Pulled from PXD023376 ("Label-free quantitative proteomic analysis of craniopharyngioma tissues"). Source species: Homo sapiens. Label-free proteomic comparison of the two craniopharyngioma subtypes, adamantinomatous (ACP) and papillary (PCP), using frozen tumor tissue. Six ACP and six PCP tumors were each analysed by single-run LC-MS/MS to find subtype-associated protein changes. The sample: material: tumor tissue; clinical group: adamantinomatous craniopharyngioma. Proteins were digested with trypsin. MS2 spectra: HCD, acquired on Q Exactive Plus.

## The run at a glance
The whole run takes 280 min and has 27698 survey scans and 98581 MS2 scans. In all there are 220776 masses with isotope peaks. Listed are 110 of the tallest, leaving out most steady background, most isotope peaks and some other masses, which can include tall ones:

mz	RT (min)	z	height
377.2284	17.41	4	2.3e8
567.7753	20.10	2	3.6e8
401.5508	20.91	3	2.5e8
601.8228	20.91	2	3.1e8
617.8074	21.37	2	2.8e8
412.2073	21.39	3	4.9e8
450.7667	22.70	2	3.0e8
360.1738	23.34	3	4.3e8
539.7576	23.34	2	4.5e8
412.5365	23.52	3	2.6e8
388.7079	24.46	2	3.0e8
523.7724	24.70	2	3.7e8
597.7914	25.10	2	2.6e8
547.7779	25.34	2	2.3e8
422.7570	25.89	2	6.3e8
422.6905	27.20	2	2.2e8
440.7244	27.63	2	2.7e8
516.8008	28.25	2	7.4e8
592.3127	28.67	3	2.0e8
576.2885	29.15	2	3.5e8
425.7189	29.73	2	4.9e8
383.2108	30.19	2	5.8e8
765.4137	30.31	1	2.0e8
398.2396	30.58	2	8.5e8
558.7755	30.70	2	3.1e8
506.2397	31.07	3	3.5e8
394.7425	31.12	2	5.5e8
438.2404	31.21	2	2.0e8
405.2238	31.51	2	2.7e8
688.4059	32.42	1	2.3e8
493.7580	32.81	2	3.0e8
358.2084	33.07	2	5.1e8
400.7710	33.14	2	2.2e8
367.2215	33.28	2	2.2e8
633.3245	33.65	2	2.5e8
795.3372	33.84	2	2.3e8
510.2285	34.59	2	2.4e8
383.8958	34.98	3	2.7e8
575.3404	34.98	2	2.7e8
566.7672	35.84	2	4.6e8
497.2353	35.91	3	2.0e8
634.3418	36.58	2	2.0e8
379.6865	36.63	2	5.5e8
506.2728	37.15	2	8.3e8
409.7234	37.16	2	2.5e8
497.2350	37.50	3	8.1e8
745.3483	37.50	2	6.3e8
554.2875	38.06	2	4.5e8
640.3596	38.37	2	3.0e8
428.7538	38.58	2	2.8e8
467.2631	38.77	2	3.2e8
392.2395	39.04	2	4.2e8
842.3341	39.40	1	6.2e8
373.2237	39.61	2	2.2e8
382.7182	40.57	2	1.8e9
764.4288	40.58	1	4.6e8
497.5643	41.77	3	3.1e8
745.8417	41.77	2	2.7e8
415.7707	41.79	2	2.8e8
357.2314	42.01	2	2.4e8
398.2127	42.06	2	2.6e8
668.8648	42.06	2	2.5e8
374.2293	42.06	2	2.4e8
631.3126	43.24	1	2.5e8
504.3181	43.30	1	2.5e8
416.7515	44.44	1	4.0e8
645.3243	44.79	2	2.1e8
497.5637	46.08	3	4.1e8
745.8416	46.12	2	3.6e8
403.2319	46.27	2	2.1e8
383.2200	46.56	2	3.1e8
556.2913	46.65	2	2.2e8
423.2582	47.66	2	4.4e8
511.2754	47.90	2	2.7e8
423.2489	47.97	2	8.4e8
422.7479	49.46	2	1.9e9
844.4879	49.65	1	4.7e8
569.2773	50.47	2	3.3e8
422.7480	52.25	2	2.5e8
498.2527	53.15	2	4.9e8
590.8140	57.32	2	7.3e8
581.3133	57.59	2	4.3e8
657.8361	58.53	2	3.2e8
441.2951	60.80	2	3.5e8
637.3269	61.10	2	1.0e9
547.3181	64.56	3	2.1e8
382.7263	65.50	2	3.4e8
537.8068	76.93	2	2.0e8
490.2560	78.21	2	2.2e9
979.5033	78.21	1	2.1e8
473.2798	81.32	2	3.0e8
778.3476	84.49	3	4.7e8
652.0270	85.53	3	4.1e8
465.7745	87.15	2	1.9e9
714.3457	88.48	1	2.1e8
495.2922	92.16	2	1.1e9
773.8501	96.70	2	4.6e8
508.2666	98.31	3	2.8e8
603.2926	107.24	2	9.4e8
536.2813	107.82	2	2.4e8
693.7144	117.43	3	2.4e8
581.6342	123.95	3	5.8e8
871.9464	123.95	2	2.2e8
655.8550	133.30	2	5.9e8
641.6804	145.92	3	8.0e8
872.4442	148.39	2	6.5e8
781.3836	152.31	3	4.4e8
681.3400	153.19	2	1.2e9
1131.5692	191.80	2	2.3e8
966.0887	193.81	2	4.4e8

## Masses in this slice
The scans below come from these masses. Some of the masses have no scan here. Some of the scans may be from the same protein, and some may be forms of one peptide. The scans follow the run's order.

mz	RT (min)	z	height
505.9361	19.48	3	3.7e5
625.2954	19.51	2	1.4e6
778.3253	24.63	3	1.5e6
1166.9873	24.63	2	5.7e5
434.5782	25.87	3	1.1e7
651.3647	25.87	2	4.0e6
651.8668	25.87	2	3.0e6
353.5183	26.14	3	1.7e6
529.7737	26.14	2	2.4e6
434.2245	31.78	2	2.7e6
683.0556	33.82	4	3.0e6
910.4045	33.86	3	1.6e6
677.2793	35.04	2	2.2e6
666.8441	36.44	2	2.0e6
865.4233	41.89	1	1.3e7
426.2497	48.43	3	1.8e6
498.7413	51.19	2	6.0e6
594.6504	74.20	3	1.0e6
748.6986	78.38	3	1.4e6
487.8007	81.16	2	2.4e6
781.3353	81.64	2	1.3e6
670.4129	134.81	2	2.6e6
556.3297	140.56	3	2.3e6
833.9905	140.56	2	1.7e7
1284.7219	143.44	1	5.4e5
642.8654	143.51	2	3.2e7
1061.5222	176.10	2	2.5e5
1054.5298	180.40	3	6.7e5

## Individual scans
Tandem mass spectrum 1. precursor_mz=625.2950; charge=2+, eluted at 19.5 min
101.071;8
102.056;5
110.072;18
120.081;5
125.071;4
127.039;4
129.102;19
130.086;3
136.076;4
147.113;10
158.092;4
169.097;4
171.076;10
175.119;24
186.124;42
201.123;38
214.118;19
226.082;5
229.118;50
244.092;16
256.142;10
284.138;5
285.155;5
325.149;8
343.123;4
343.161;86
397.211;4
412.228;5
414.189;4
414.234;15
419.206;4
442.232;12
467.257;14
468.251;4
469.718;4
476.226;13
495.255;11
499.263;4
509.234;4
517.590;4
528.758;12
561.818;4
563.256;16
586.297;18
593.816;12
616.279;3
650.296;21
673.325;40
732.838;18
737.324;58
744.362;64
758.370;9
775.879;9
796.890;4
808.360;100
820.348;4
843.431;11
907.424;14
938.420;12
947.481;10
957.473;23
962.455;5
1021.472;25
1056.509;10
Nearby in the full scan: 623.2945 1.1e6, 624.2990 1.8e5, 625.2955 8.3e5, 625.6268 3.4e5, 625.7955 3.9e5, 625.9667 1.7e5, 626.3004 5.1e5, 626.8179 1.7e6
Matched peaks:
immonium E 102.056
y1-NH3 158.092
y1 175.119
int(NV-CO) 186.124
a2 201.123
int(NV) 214.118
int(EN-H2O) 226.082
b2 229.118
int(EN) 244.092
int(NVA) 285.155
b3-H2O 325.149
b3 343.161
y4-CH4SO 412.228
a4 414.234
y3 419.206
b4 442.232
y4 476.226
b5-H2O 495.255
y5-CH4SO 499.263
y5 563.256
y6-CH4SO 586.297
y6 650.296
y7-CH4SO 673.325
y7 737.324
y8-CH4SO 744.362
y8 808.360
y9-CH4SO 843.431
y9 907.424
y10-CH4SO 957.473
y10 1021.472
Candidate: VENVASSSGPM(ox)R 99%

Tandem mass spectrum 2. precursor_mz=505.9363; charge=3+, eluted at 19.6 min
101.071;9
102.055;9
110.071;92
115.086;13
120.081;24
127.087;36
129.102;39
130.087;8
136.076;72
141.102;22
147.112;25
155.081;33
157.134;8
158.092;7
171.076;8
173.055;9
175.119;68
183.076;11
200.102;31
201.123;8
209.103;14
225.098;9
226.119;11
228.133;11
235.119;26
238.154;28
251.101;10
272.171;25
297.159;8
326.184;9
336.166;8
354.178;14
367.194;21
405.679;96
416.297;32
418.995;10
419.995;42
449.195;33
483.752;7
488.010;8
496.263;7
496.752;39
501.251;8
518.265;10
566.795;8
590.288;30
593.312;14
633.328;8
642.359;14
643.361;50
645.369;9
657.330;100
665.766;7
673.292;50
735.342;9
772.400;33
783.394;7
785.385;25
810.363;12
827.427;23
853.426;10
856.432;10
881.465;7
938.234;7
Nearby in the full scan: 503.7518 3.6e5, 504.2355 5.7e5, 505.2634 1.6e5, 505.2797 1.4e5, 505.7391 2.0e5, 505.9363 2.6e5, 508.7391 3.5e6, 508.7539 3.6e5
Matched peaks:
immonium Q 101.071
immonium H 110.071
y1-NH3 158.092
y1 175.119
b2-NH3 183.076
b2 200.102
y2 272.171
y5²⁺ 297.159
b4-NH3 367.194
y4 496.263
y9²⁺ 518.265
y10²⁺ 566.795
y5 593.312
y7 827.427
Candidate: AQLAPHAPHPSHPR 99%

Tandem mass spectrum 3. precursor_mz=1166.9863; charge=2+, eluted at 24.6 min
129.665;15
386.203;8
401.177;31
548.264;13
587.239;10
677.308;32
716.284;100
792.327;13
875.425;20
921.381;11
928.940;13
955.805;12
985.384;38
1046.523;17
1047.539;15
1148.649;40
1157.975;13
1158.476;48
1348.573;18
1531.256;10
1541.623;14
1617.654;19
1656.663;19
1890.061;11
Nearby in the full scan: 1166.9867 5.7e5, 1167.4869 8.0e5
Matched peaks:
y3-H2O 386.203
b3 401.177
y5 548.264
b5 587.239
y6 677.308
b6 716.284
y7 792.327
y8 921.381
b9 985.384
parent-H2O²⁺ 1157.975
parent-NH3²⁺ 1158.476
y12 1348.573
b14 1541.623
b15 1656.663
Candidate: REDEGEPGDEGQLEDEGSQEK 90%

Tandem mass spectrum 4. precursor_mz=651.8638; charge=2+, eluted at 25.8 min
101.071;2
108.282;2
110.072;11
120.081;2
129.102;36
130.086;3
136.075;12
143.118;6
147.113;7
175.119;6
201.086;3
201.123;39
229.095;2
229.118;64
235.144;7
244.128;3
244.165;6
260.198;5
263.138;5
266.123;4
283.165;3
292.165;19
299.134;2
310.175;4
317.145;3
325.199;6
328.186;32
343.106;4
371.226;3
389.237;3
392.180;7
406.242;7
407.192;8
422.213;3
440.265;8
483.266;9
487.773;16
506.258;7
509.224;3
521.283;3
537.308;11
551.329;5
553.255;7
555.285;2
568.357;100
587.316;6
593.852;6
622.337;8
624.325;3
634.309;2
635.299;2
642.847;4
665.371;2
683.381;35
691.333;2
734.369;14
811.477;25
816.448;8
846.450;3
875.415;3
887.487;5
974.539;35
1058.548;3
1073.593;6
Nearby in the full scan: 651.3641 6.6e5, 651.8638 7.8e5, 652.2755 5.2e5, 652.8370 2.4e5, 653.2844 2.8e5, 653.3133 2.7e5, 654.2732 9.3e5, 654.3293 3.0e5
Matched peaks:
y1-H2O 129.102
y1-NH3 130.086
immonium Y 136.075
y1 147.113
a2 201.123
b2 229.118
int(VY-CO) 235.144
int(KD) 244.128
y2 244.165
int(VY) 263.138
int(YK) 292.165
b5²⁺ 310.175
int(PAR) 325.199
b3 328.186
y7²⁺ 406.242
int(YKD) 407.192
y8²⁺ 487.773
int(VYKD) 506.258
y9²⁺ 537.308
y5-NH3 551.329
y5 568.357
y10²⁺ 593.852
parent-NH3²⁺ 642.847
y6-H2O 665.371
y6 683.381
b6 734.369
y7 811.477
y8 974.539
Candidate: DLVYKDPARPK at M+1 99%

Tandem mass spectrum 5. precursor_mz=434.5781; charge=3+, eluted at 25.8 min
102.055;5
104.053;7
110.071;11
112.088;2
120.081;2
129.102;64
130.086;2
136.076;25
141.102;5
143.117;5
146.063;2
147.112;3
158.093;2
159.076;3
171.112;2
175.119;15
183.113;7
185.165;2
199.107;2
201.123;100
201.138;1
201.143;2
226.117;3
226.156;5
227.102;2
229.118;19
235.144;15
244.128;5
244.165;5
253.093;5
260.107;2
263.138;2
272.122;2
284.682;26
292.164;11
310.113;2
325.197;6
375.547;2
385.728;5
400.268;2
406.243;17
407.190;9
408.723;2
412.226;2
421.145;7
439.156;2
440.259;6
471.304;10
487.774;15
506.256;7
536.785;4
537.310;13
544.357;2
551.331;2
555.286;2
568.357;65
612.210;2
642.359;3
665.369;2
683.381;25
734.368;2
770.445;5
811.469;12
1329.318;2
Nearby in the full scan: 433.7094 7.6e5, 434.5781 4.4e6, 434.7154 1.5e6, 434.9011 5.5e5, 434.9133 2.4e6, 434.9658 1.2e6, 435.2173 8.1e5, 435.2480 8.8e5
Matched peaks:
immonium R-NH3 112.088
y1-H2O 129.102
y1-NH3 130.086
immonium Y 136.076
y1 147.112
a2 201.123
y2-H2O 226.156
b2 229.118
int(VY-CO) 235.144
int(KD) 244.128
y2 244.165
int(VY) 263.138
y5²⁺ 284.682
int(YK) 292.164
int(PAR) 325.197
y3 400.268
y7²⁺ 406.243
int(YKD) 407.190
y4 471.304
y8²⁺ 487.774
y9²⁺ 537.310
y5-NH3 551.331
y5 568.357
y6-H2O 665.369
y6 683.381
b6 734.368
Candidate: DLVYKDPARPK 99%

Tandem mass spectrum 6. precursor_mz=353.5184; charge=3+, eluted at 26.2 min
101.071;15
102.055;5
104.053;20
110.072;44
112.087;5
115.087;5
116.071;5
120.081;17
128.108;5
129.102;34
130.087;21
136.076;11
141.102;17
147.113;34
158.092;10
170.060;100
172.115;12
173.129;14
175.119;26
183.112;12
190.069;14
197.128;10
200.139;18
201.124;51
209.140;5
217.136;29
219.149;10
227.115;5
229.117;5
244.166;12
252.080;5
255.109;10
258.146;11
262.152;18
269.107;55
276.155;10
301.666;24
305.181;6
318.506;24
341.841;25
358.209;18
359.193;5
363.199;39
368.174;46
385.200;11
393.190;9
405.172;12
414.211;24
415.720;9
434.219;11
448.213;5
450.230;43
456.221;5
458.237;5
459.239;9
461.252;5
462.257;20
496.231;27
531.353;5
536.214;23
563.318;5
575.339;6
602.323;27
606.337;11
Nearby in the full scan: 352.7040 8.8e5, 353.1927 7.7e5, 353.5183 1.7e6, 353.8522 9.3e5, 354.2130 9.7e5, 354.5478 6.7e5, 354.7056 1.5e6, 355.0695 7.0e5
Matched peaks:
immonium Q 101.071
immonium M 104.053
immonium H 110.072
immonium R-NH3 112.087
y1-NH3 158.092
y1 175.119
y2 262.152
b2 269.107
y3 363.199
b3 368.174
y4 450.230
b4 496.231
y5 563.318
Candidate: MHVQLSTSR 99%

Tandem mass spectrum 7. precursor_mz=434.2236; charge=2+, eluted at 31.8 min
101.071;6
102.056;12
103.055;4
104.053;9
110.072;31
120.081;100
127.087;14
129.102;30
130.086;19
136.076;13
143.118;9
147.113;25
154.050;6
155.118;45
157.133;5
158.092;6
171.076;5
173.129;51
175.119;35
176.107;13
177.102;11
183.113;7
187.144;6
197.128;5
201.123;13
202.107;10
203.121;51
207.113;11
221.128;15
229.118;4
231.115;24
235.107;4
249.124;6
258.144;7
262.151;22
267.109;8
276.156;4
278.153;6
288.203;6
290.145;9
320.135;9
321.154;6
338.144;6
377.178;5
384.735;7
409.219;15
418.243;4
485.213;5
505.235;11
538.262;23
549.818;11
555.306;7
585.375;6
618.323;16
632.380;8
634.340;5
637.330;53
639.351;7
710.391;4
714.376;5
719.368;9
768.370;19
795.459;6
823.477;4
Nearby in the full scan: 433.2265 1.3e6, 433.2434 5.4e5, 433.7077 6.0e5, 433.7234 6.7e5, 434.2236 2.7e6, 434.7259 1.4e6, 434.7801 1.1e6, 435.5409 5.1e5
Matched peaks:
immonium E 102.056
immonium M 104.053
immonium Y 136.076
y1-NH3 158.092
y1 175.119
a2 203.121
b2 231.115
y2-NH3 321.154
y3 409.219
y4 538.262
y5 637.330
y6 768.370
Candidate: VMVEAYR 99%

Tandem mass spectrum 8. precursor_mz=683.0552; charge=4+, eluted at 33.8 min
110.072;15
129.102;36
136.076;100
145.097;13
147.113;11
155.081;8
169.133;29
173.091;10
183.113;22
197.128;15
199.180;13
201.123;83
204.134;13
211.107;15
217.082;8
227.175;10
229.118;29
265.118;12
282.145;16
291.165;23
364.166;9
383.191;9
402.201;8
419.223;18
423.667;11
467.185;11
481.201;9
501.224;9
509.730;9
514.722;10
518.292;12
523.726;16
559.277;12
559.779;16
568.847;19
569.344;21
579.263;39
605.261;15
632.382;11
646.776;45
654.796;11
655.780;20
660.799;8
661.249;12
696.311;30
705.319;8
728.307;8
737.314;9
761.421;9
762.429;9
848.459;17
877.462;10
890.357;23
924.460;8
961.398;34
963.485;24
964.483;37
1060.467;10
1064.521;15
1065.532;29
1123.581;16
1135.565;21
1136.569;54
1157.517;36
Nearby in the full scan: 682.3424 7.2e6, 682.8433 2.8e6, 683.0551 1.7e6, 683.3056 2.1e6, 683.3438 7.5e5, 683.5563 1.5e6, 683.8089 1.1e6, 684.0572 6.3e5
Matched peaks:
immonium H 110.072
y1-H2O 129.102
immonium Y 136.076
y1 147.113
a2 169.133
b2 197.128
y2 204.134
y3 364.166
y8²⁺ 481.201
y4 501.224
y10²⁺ 579.263
b12²⁺ 654.796
y11²⁺ 660.799
y5 661.249
b13-H2O²⁺ 696.311
b13²⁺ 705.319
y7 890.357
y8 961.398
y9 1060.467
y10 1157.517
Candidate: VPGC(cam)AHHADSLYTYPVATQC(cam)HC(cam)GK 99%

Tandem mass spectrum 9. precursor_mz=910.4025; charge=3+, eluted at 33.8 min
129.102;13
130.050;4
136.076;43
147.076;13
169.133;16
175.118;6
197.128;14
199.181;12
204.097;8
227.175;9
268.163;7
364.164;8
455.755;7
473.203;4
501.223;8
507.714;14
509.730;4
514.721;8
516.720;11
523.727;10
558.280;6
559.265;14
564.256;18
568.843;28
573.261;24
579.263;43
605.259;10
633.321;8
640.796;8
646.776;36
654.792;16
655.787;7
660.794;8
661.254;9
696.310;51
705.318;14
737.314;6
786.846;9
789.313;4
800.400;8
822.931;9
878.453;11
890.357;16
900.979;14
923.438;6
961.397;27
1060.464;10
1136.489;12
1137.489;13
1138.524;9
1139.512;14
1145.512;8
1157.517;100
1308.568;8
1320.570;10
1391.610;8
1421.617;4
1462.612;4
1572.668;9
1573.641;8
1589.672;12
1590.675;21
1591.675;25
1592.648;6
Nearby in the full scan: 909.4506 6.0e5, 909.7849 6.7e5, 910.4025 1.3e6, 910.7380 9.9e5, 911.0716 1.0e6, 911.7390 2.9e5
The same neutral mass as scan 8, in a different charge state and at about the same time. Shared peaks include scan 8's y4, y5, y7, y8, y9, y10, y10²⁺ and y11²⁺.
Matched peaks:
y1-H2O 129.102
immonium Y 136.076
a2 169.133
b2 197.128
int(PVA) 268.163
y3 364.164
b9²⁺ 473.203
y4 501.223
b10-H2O²⁺ 507.714
b10²⁺ 516.720
b11-H2O²⁺ 564.256
b11²⁺ 573.261
y10²⁺ 579.263
b12²⁺ 654.792
y11²⁺ 660.794
y5 661.254
b13-H2O²⁺ 696.310
b13²⁺ 705.318
b14²⁺ 786.846
y6 789.313
y7 890.357
y8 961.397
y9 1060.464
y10-H2O 1139.512
b11 1145.512
y10 1157.517
b12 1308.568
y11 1320.570
b13-H2O 1391.610
y12 1421.617
Candidate: VPGC(cam)AHHADSLYTYPVATQC(cam)HC(cam)GK 99%

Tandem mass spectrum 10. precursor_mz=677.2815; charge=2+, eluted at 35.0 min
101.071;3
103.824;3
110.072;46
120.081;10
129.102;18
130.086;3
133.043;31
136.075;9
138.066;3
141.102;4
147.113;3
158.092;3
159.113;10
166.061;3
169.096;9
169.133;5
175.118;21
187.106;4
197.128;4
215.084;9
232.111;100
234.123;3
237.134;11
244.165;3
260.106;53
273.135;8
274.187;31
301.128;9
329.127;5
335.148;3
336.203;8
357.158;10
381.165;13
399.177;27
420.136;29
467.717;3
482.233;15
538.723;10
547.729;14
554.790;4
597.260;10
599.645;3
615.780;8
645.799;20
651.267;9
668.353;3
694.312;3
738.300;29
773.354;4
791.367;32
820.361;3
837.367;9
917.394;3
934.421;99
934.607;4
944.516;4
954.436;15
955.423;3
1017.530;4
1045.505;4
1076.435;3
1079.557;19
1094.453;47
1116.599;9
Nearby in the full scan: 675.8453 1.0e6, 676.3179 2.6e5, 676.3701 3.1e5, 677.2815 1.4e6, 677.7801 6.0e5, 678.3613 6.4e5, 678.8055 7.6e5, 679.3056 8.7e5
Matched peaks:
a1 133.043
y1-NH3 158.092
int(VS-CO) 159.113
int(VS-H2O) 169.096
int(PV-CO) 169.133
y1 175.118
int(VS) 187.106
int(PV) 197.128
a2 232.111
b2 260.106
y2 335.148
int(VC(cam)P) 357.158
b3 420.136
y8²⁺ 467.717
y9-H2O²⁺ 538.723
y9²⁺ 547.729
y10²⁺ 597.260
y5 651.267
y6 738.300
y7 837.367
y8-NH3 917.394
y8 934.421
y9-H2O 1076.435
y9 1094.453
Candidate: C(cam)VC(cam)PVSNAMC(cam)R 99%

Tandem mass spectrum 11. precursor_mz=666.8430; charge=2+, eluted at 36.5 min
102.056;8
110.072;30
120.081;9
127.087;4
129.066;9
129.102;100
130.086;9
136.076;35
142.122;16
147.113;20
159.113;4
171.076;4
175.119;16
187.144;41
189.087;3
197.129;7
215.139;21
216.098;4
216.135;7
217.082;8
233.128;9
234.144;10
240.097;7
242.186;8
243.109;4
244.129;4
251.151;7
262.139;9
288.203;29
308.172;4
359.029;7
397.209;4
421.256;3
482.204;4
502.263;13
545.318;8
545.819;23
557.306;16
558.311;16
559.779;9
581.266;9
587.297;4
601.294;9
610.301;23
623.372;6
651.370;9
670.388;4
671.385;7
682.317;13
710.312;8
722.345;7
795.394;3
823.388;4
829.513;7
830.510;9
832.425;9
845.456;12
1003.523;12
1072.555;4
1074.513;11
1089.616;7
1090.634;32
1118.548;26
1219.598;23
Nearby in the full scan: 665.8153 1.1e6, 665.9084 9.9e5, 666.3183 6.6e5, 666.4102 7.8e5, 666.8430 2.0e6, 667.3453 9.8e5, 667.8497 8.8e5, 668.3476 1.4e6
Matched peaks:
immonium H 110.072
int(AG) 129.066
y1-H2O 129.102
y1-NH3 130.086
immonium Y 136.076
y1 147.113
a2 187.144
int(TD-CO) 189.087
b2-H2O 197.129
b2 215.139
int(SAG) 216.098
int(TD) 217.082
y2-H2O 244.129
int(HI) 251.151
y2 262.139
int(GHI) 308.172
int(GHIL) 421.256
y9²⁺ 502.263
y10²⁺ 559.779
y11-H2O²⁺ 601.294
y11²⁺ 610.301
y5 651.370
b7 682.317
b8 795.394
y7 845.456
y9 1003.523
y10 1118.548
y11 1219.598
Candidate: ITDSAGHILYS(fo)K 30%; else ITDS(fo)AGHILYSK 15%
The site of the modification is ambiguous.

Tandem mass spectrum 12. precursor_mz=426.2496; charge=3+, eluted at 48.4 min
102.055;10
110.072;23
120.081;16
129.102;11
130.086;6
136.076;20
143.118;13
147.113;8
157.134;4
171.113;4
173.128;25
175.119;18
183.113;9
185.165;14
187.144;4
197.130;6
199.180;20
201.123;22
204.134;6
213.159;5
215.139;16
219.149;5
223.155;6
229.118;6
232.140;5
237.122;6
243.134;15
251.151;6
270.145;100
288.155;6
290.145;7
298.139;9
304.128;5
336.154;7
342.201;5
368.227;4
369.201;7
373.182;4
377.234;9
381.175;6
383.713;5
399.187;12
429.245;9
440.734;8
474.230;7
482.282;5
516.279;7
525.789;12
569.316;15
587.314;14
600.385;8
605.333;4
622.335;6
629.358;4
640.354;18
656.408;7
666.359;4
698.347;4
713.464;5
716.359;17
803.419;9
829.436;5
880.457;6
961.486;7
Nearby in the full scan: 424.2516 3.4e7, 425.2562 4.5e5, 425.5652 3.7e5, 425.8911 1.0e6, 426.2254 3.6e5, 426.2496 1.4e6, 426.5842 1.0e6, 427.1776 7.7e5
Matched peaks:
immonium H 110.072
y1-H2O 129.102
y1-NH3 130.086
y1 147.113
a2 199.180
y2 204.134
y7²⁺ 383.713
y4 429.245
y9²⁺ 440.734
y5 516.279
y11²⁺ 525.789
y6 629.358
y9 880.457
Candidate: LLGIGGHLSPQGK 99%
Apparently also in the isolation window: LSLGTYASLHGR, 3+, precursor 425.57. Ions: y1 175.119, b2 201.123, y2 232.140, y3 369.201, y4 482.282, y5 569.316, y6 640.354, y7 803.419, y9 961.486

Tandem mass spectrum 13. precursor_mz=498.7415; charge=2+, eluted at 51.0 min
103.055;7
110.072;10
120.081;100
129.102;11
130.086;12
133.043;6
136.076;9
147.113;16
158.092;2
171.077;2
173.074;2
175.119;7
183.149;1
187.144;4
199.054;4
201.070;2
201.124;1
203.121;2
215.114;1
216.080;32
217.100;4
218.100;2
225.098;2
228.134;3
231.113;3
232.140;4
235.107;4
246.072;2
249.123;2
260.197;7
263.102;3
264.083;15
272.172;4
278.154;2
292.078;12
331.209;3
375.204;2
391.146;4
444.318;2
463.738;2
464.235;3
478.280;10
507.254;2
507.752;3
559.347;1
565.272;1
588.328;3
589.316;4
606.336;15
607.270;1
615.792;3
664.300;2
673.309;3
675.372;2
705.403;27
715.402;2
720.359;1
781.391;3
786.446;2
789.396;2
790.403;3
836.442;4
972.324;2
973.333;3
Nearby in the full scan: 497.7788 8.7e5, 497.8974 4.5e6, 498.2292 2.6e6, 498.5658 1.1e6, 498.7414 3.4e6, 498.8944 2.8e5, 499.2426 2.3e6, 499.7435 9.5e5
Matched peaks:
immonium F 120.081
a1 133.043
y1-NH3 158.092
y1 175.119
y2-NH3 215.114
int(VQ) 228.134
y2 232.140
a2 264.083
b2 292.078
y3 331.209
int(VQF) 375.204
b3 391.146
y4 478.280
y5 606.336
y6 705.403
y7 836.442
Candidate: C(cam)MVQFVGR 99%

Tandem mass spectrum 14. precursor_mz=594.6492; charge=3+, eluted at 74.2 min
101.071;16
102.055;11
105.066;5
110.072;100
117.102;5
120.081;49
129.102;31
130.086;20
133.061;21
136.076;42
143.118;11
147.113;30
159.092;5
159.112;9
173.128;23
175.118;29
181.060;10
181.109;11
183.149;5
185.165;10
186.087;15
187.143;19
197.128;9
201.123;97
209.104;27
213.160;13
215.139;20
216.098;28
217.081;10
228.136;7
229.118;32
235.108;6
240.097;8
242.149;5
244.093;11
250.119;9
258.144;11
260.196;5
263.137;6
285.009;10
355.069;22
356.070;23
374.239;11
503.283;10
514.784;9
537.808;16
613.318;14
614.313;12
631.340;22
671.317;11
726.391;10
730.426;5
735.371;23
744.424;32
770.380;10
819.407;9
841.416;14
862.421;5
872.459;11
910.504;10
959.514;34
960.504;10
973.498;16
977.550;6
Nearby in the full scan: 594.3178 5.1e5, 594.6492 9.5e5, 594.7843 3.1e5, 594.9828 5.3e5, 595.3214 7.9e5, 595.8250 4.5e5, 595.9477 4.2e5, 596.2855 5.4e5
Matched peaks:
immonium Q 101.071
immonium E 102.055
immonium H 110.072
immonium F 120.081
y1-H2O 129.102
y1-NH3 130.086
immonium Y 136.076
y1 147.113
a2 181.109
b2 209.104
y2-H2O 258.144
b5 613.318
b6 726.391
y6 735.371
b8 910.504
Candidate: HALYQLLAHPNFTEK 90%

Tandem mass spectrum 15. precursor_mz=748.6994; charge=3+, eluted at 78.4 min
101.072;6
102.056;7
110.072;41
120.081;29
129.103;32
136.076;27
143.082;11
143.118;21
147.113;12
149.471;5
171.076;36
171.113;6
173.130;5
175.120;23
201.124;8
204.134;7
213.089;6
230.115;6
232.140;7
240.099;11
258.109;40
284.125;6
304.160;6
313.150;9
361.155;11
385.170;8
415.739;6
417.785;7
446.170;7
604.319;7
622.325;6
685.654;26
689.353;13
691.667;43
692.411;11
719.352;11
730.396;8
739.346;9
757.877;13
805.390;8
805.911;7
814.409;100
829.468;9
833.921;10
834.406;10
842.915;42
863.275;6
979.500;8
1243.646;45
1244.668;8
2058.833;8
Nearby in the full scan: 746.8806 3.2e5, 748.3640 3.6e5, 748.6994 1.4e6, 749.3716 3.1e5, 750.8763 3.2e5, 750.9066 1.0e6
Matched peaks: -
Candidate: no confident match

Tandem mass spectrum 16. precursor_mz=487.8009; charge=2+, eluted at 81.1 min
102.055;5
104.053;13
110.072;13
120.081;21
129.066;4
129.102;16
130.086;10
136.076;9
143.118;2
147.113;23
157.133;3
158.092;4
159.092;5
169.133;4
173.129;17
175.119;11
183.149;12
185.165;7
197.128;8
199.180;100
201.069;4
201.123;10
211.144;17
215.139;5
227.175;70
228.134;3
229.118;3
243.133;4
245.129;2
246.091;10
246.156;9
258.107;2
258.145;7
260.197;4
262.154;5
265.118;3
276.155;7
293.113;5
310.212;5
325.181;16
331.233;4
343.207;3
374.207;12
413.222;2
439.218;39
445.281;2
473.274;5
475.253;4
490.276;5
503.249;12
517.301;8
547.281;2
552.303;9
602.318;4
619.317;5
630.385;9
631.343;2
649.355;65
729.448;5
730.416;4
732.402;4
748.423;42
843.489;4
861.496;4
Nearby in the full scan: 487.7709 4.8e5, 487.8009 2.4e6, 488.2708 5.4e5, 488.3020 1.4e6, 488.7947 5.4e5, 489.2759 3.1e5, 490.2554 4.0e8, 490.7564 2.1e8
Matched peaks:
immonium E 102.055
y1-H2O 129.102
y1-NH3 130.086
immonium Y 136.076
y1 147.113
int(VP-CO) 169.133
int(PI-CO) 183.149
int(VP) 197.128
a2 199.180
int(PI) 211.144
b2 227.175
y2-H2O 258.145
int(YE-CO) 265.118
y2 276.155
int(YE) 293.113
int(IVP) 310.212
y5²⁺ 325.181
int(PIY) 374.207
y3 439.218
int(VPIY) 473.274
int(PIYE) 503.249
y4 552.303
y5-H2O 631.343
y5 649.355
y6-H2O 730.416
y6 748.423
y7-H2O 843.489
Candidate: LIVPIYEK 99%

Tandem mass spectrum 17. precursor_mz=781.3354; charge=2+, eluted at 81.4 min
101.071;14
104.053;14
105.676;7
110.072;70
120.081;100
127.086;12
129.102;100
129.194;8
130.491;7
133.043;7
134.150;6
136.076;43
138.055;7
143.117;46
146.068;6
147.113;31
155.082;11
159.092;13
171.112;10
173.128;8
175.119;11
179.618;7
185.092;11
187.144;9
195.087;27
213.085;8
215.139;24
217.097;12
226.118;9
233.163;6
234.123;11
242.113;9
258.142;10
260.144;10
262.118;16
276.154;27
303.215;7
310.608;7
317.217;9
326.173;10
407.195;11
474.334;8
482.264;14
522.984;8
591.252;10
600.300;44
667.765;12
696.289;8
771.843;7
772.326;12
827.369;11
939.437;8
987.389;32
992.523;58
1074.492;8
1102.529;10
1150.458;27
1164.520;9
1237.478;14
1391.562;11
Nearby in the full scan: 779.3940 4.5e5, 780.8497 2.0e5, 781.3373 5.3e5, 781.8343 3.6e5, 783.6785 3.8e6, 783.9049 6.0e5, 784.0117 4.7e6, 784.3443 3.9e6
Matched peaks:
immonium M 104.053
immonium F 120.081
immonium C(cam) 133.043
immonium Y 136.076
a2 143.117
b2 171.112
int(GPS) 242.113
y2-H2O 258.142
y2 276.154
y3 407.195
y11²⁺ 667.765
y12²⁺ 696.289
parent-H2O²⁺ 772.326
y7 827.369
y8 987.389
y9 1150.458
y10 1237.478
y12 1391.562
Candidate: GLGPSYC(cam)SFGEMKE 99%

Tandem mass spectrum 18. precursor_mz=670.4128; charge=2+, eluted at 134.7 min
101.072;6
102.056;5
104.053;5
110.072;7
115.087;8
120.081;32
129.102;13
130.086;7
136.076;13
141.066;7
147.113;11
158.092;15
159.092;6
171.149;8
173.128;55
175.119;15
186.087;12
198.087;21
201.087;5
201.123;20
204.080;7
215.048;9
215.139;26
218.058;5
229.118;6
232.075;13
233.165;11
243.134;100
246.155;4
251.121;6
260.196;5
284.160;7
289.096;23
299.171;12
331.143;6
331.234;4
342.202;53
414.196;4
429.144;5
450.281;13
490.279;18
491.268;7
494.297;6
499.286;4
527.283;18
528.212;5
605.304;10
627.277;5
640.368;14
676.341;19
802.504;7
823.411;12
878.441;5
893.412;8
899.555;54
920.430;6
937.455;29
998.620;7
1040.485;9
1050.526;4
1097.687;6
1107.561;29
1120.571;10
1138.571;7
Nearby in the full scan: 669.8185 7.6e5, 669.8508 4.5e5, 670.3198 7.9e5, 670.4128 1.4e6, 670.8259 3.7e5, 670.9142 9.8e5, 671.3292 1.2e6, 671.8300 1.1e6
Matched peaks:
immonium E 102.056
y1-H2O 129.102
y1-NH3 130.086
y1 147.113
a2 215.139
b2 243.134
y2 260.196
int(VPS) 284.160
b3 342.202
int(PSASA) 414.196
y9²⁺ 450.281
int(PSASAL) 527.283
y8 802.504
y9 899.555
y10 998.620
y11 1097.687
Candidate: IEVVPSASALIIK 99%

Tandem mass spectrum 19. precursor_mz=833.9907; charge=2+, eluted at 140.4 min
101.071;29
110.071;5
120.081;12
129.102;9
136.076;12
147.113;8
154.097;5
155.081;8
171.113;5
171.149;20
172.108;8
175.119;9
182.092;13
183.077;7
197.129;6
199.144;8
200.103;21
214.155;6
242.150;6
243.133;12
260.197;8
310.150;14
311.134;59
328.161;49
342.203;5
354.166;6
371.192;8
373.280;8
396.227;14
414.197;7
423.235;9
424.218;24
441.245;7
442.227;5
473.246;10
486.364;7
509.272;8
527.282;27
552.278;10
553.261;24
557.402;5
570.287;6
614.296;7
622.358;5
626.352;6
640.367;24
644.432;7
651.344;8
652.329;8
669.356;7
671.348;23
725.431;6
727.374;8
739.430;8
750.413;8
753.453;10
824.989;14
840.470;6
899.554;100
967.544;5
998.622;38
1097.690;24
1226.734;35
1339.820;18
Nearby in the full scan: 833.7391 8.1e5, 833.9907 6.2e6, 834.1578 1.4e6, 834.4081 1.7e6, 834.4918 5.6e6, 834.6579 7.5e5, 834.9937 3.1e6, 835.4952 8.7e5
Against scan 18, the neutral mass is about 327.16 Da heavier. The peaks in common include that scan's y1, y2, y9, y10 and y11. Shifted by that mass: that scan's b2 to 570.287 (b5 here), b3 to 669.356 (b6 here).
Matched peaks:
a1 101.071
y1-H2O 129.102
y1 147.113
int(VV-CO) 171.149
a2 172.108
b2-H2O 182.092
b2-NH3 183.077
int(VP) 197.129
int(VV) 199.144
b2 200.103
int(QI-CO) 214.155
int(QI) 242.150
int(IE) 243.133
y2 260.197
b3-H2O 310.150
b3-NH3 311.134
b3 328.161
int(IEV) 342.203
int(QIE) 371.192
y3 373.280
int(PSASA) 414.197
b4-H2O 423.235
b4-NH3 424.218
b4 441.245
int(AQIE) 442.227
y4 486.364
int(PSASAL) 527.282
b5-H2O 552.278
b5-NH3 553.261
y5 557.402
b5 570.287
y6 644.432
b6-H2O 651.344
b6-NH3 652.329
b6 669.356
y14-H2O²⁺ 725.431
b7-H2O 750.413
parent-H2O²⁺ 824.989
y9 899.554
y10 998.622
y11 1097.690
y12 1226.734
y13 1339.820
Candidate: QAQIEVVPSASALIIK 99%

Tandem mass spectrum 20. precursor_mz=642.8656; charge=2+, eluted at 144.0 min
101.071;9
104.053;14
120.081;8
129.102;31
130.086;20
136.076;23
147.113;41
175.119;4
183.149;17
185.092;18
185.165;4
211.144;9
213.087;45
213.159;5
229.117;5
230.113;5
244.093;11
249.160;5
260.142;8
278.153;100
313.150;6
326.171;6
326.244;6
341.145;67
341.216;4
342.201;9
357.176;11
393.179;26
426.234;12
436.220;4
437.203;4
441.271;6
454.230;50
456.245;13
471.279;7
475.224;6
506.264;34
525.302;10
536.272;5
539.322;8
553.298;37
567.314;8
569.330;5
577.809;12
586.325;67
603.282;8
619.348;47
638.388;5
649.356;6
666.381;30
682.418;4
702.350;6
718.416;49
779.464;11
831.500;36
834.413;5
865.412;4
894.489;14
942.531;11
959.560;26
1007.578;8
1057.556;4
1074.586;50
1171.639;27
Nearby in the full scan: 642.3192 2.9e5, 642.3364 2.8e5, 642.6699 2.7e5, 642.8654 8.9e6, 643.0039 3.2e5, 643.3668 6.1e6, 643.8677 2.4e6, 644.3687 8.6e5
Matched peaks:
immonium Q 101.071
immonium M 104.053
y1-H2O 129.102
y1-NH3 130.086
y1 147.113
a2 183.149
int(PD-CO) 185.092
int(LV-CO) 185.165
b2 211.144
int(PD) 213.087
int(LV) 213.159
int(LD) 229.117
int(DQ) 244.093
y2-H2O 260.142
y2 278.153
b3 326.171
int(LVI) 326.244
int(PDQ) 341.145
int(QLV) 341.216
int(ILD) 342.201
int(DQL) 357.176
y3 393.179
a4 426.234
b4-H2O 436.220
b4-NH3 437.203
int(VILD) 441.271
b4 454.230
int(DQLV) 456.245
y8-H2O²⁺ 471.279
y4 506.264
a5 539.322
int(PDQLV) 553.298
b5 567.314
y10-NH3²⁺ 577.809
y10²⁺ 586.325
y5 619.348
a6 638.388
b6-NH3 649.356
b6 666.381
y6 718.416
b7 779.464
y7 831.500
y8-NH3 942.531
y8 959.560
b9 1007.578
y9-NH3 1057.556
y9 1074.586
y10 1171.639
Candidate: IPDQLVILDMK 99%

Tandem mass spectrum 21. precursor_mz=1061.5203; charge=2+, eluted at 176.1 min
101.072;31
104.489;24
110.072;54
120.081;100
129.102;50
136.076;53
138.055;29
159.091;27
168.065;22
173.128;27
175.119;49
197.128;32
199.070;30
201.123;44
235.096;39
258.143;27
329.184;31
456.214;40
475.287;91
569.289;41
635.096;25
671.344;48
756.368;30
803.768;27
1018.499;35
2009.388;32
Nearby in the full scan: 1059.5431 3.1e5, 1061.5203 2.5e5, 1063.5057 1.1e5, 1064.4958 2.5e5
Matched peaks: -
Candidate: unknown

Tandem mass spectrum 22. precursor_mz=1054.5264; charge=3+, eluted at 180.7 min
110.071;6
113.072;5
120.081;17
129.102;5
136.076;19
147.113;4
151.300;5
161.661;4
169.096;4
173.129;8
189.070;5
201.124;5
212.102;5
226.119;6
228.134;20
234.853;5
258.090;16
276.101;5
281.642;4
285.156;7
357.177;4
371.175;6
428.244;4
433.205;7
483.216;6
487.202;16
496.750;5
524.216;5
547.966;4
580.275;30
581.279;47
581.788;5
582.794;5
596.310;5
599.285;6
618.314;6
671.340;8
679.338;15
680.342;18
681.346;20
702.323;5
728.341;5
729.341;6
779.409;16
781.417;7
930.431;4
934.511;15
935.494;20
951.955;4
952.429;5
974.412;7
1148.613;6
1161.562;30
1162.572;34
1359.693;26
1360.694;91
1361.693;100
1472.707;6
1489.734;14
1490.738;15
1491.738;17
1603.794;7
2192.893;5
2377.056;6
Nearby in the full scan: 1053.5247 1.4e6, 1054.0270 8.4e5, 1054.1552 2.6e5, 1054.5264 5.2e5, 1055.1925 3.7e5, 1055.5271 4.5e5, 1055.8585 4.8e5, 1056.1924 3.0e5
Matched peaks: -
Candidate: none found

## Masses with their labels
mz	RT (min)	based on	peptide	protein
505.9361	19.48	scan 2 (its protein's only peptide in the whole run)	AQLAPHAPHPSHPR	STIM2 (rests on one peptide)
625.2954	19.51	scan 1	VENVASSSGPM(ox)R	LAMB3
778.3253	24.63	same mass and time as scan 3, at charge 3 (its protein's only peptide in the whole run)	REDEGEPGDEGQLEDEGSQEK	TCEAL3 (rests on one peptide)
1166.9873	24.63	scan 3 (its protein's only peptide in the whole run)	REDEGEPGDEGQLEDEGSQEK	TCEAL3 (rests on one peptide)
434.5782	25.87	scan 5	DLVYKDPARPK	FSHB
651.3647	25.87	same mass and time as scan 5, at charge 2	DLVYKDPARPK	FSHB
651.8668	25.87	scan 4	DLVYKDPARPK at M+1	FSHB
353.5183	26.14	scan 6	MHVQLSTSR	RBM4B (or a close relative)
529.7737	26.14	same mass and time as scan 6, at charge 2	MHVQLSTSR	RBM4B (or a close relative)
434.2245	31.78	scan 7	VMVEAYR	GOLGA3
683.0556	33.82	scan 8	VPGC(cam)AHHADSLYTYPVATQC(cam)HC(cam)GK	FSHB
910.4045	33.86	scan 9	VPGC(cam)AHHADSLYTYPVATQC(cam)HC(cam)GK	FSHB
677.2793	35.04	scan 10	C(cam)VC(cam)PVSNAMC(cam)R	EFEMP1
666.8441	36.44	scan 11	ITDSAGHILYS(fo)K (only a guess)	TMED10, if the peptide is right
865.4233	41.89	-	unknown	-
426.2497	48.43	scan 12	LLGIGGHLSPQGK	CELSR2
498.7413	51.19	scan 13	C(cam)MVQFVGR	MTCH1
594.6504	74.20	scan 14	HALYQLLAHPNFTEK	TRRAP
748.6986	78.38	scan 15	unknown	-
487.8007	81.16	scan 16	LIVPIYEK	DOCK11
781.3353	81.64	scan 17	GLGPSYC(cam)SFGEMKE	FSHB
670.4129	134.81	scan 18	IEVVPSASALIIK	RPL12
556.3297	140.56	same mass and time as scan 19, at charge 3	QAQIEVVPSASALIIK	RPL12
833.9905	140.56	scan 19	QAQIEVVPSASALIIK	RPL12
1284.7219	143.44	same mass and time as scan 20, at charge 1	IPDQLVILDMK	TMED10
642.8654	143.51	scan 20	IPDQLVILDMK	TMED10
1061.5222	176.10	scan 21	unknown	-
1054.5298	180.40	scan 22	unknown	-

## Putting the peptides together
- Scans 4, 5, 8, 9 and 17: 3 peptides of Follitropin subunit beta (FSHB, P01225). These scans cover residues 54-64, 81-104 and 116-129 of its 129 residues.
- Scans 18 and 19: 2 peptides of Large ribosomal subunit protein uL11 (RPL12, P30050). These scans cover residues 68-83 of its 165 residues.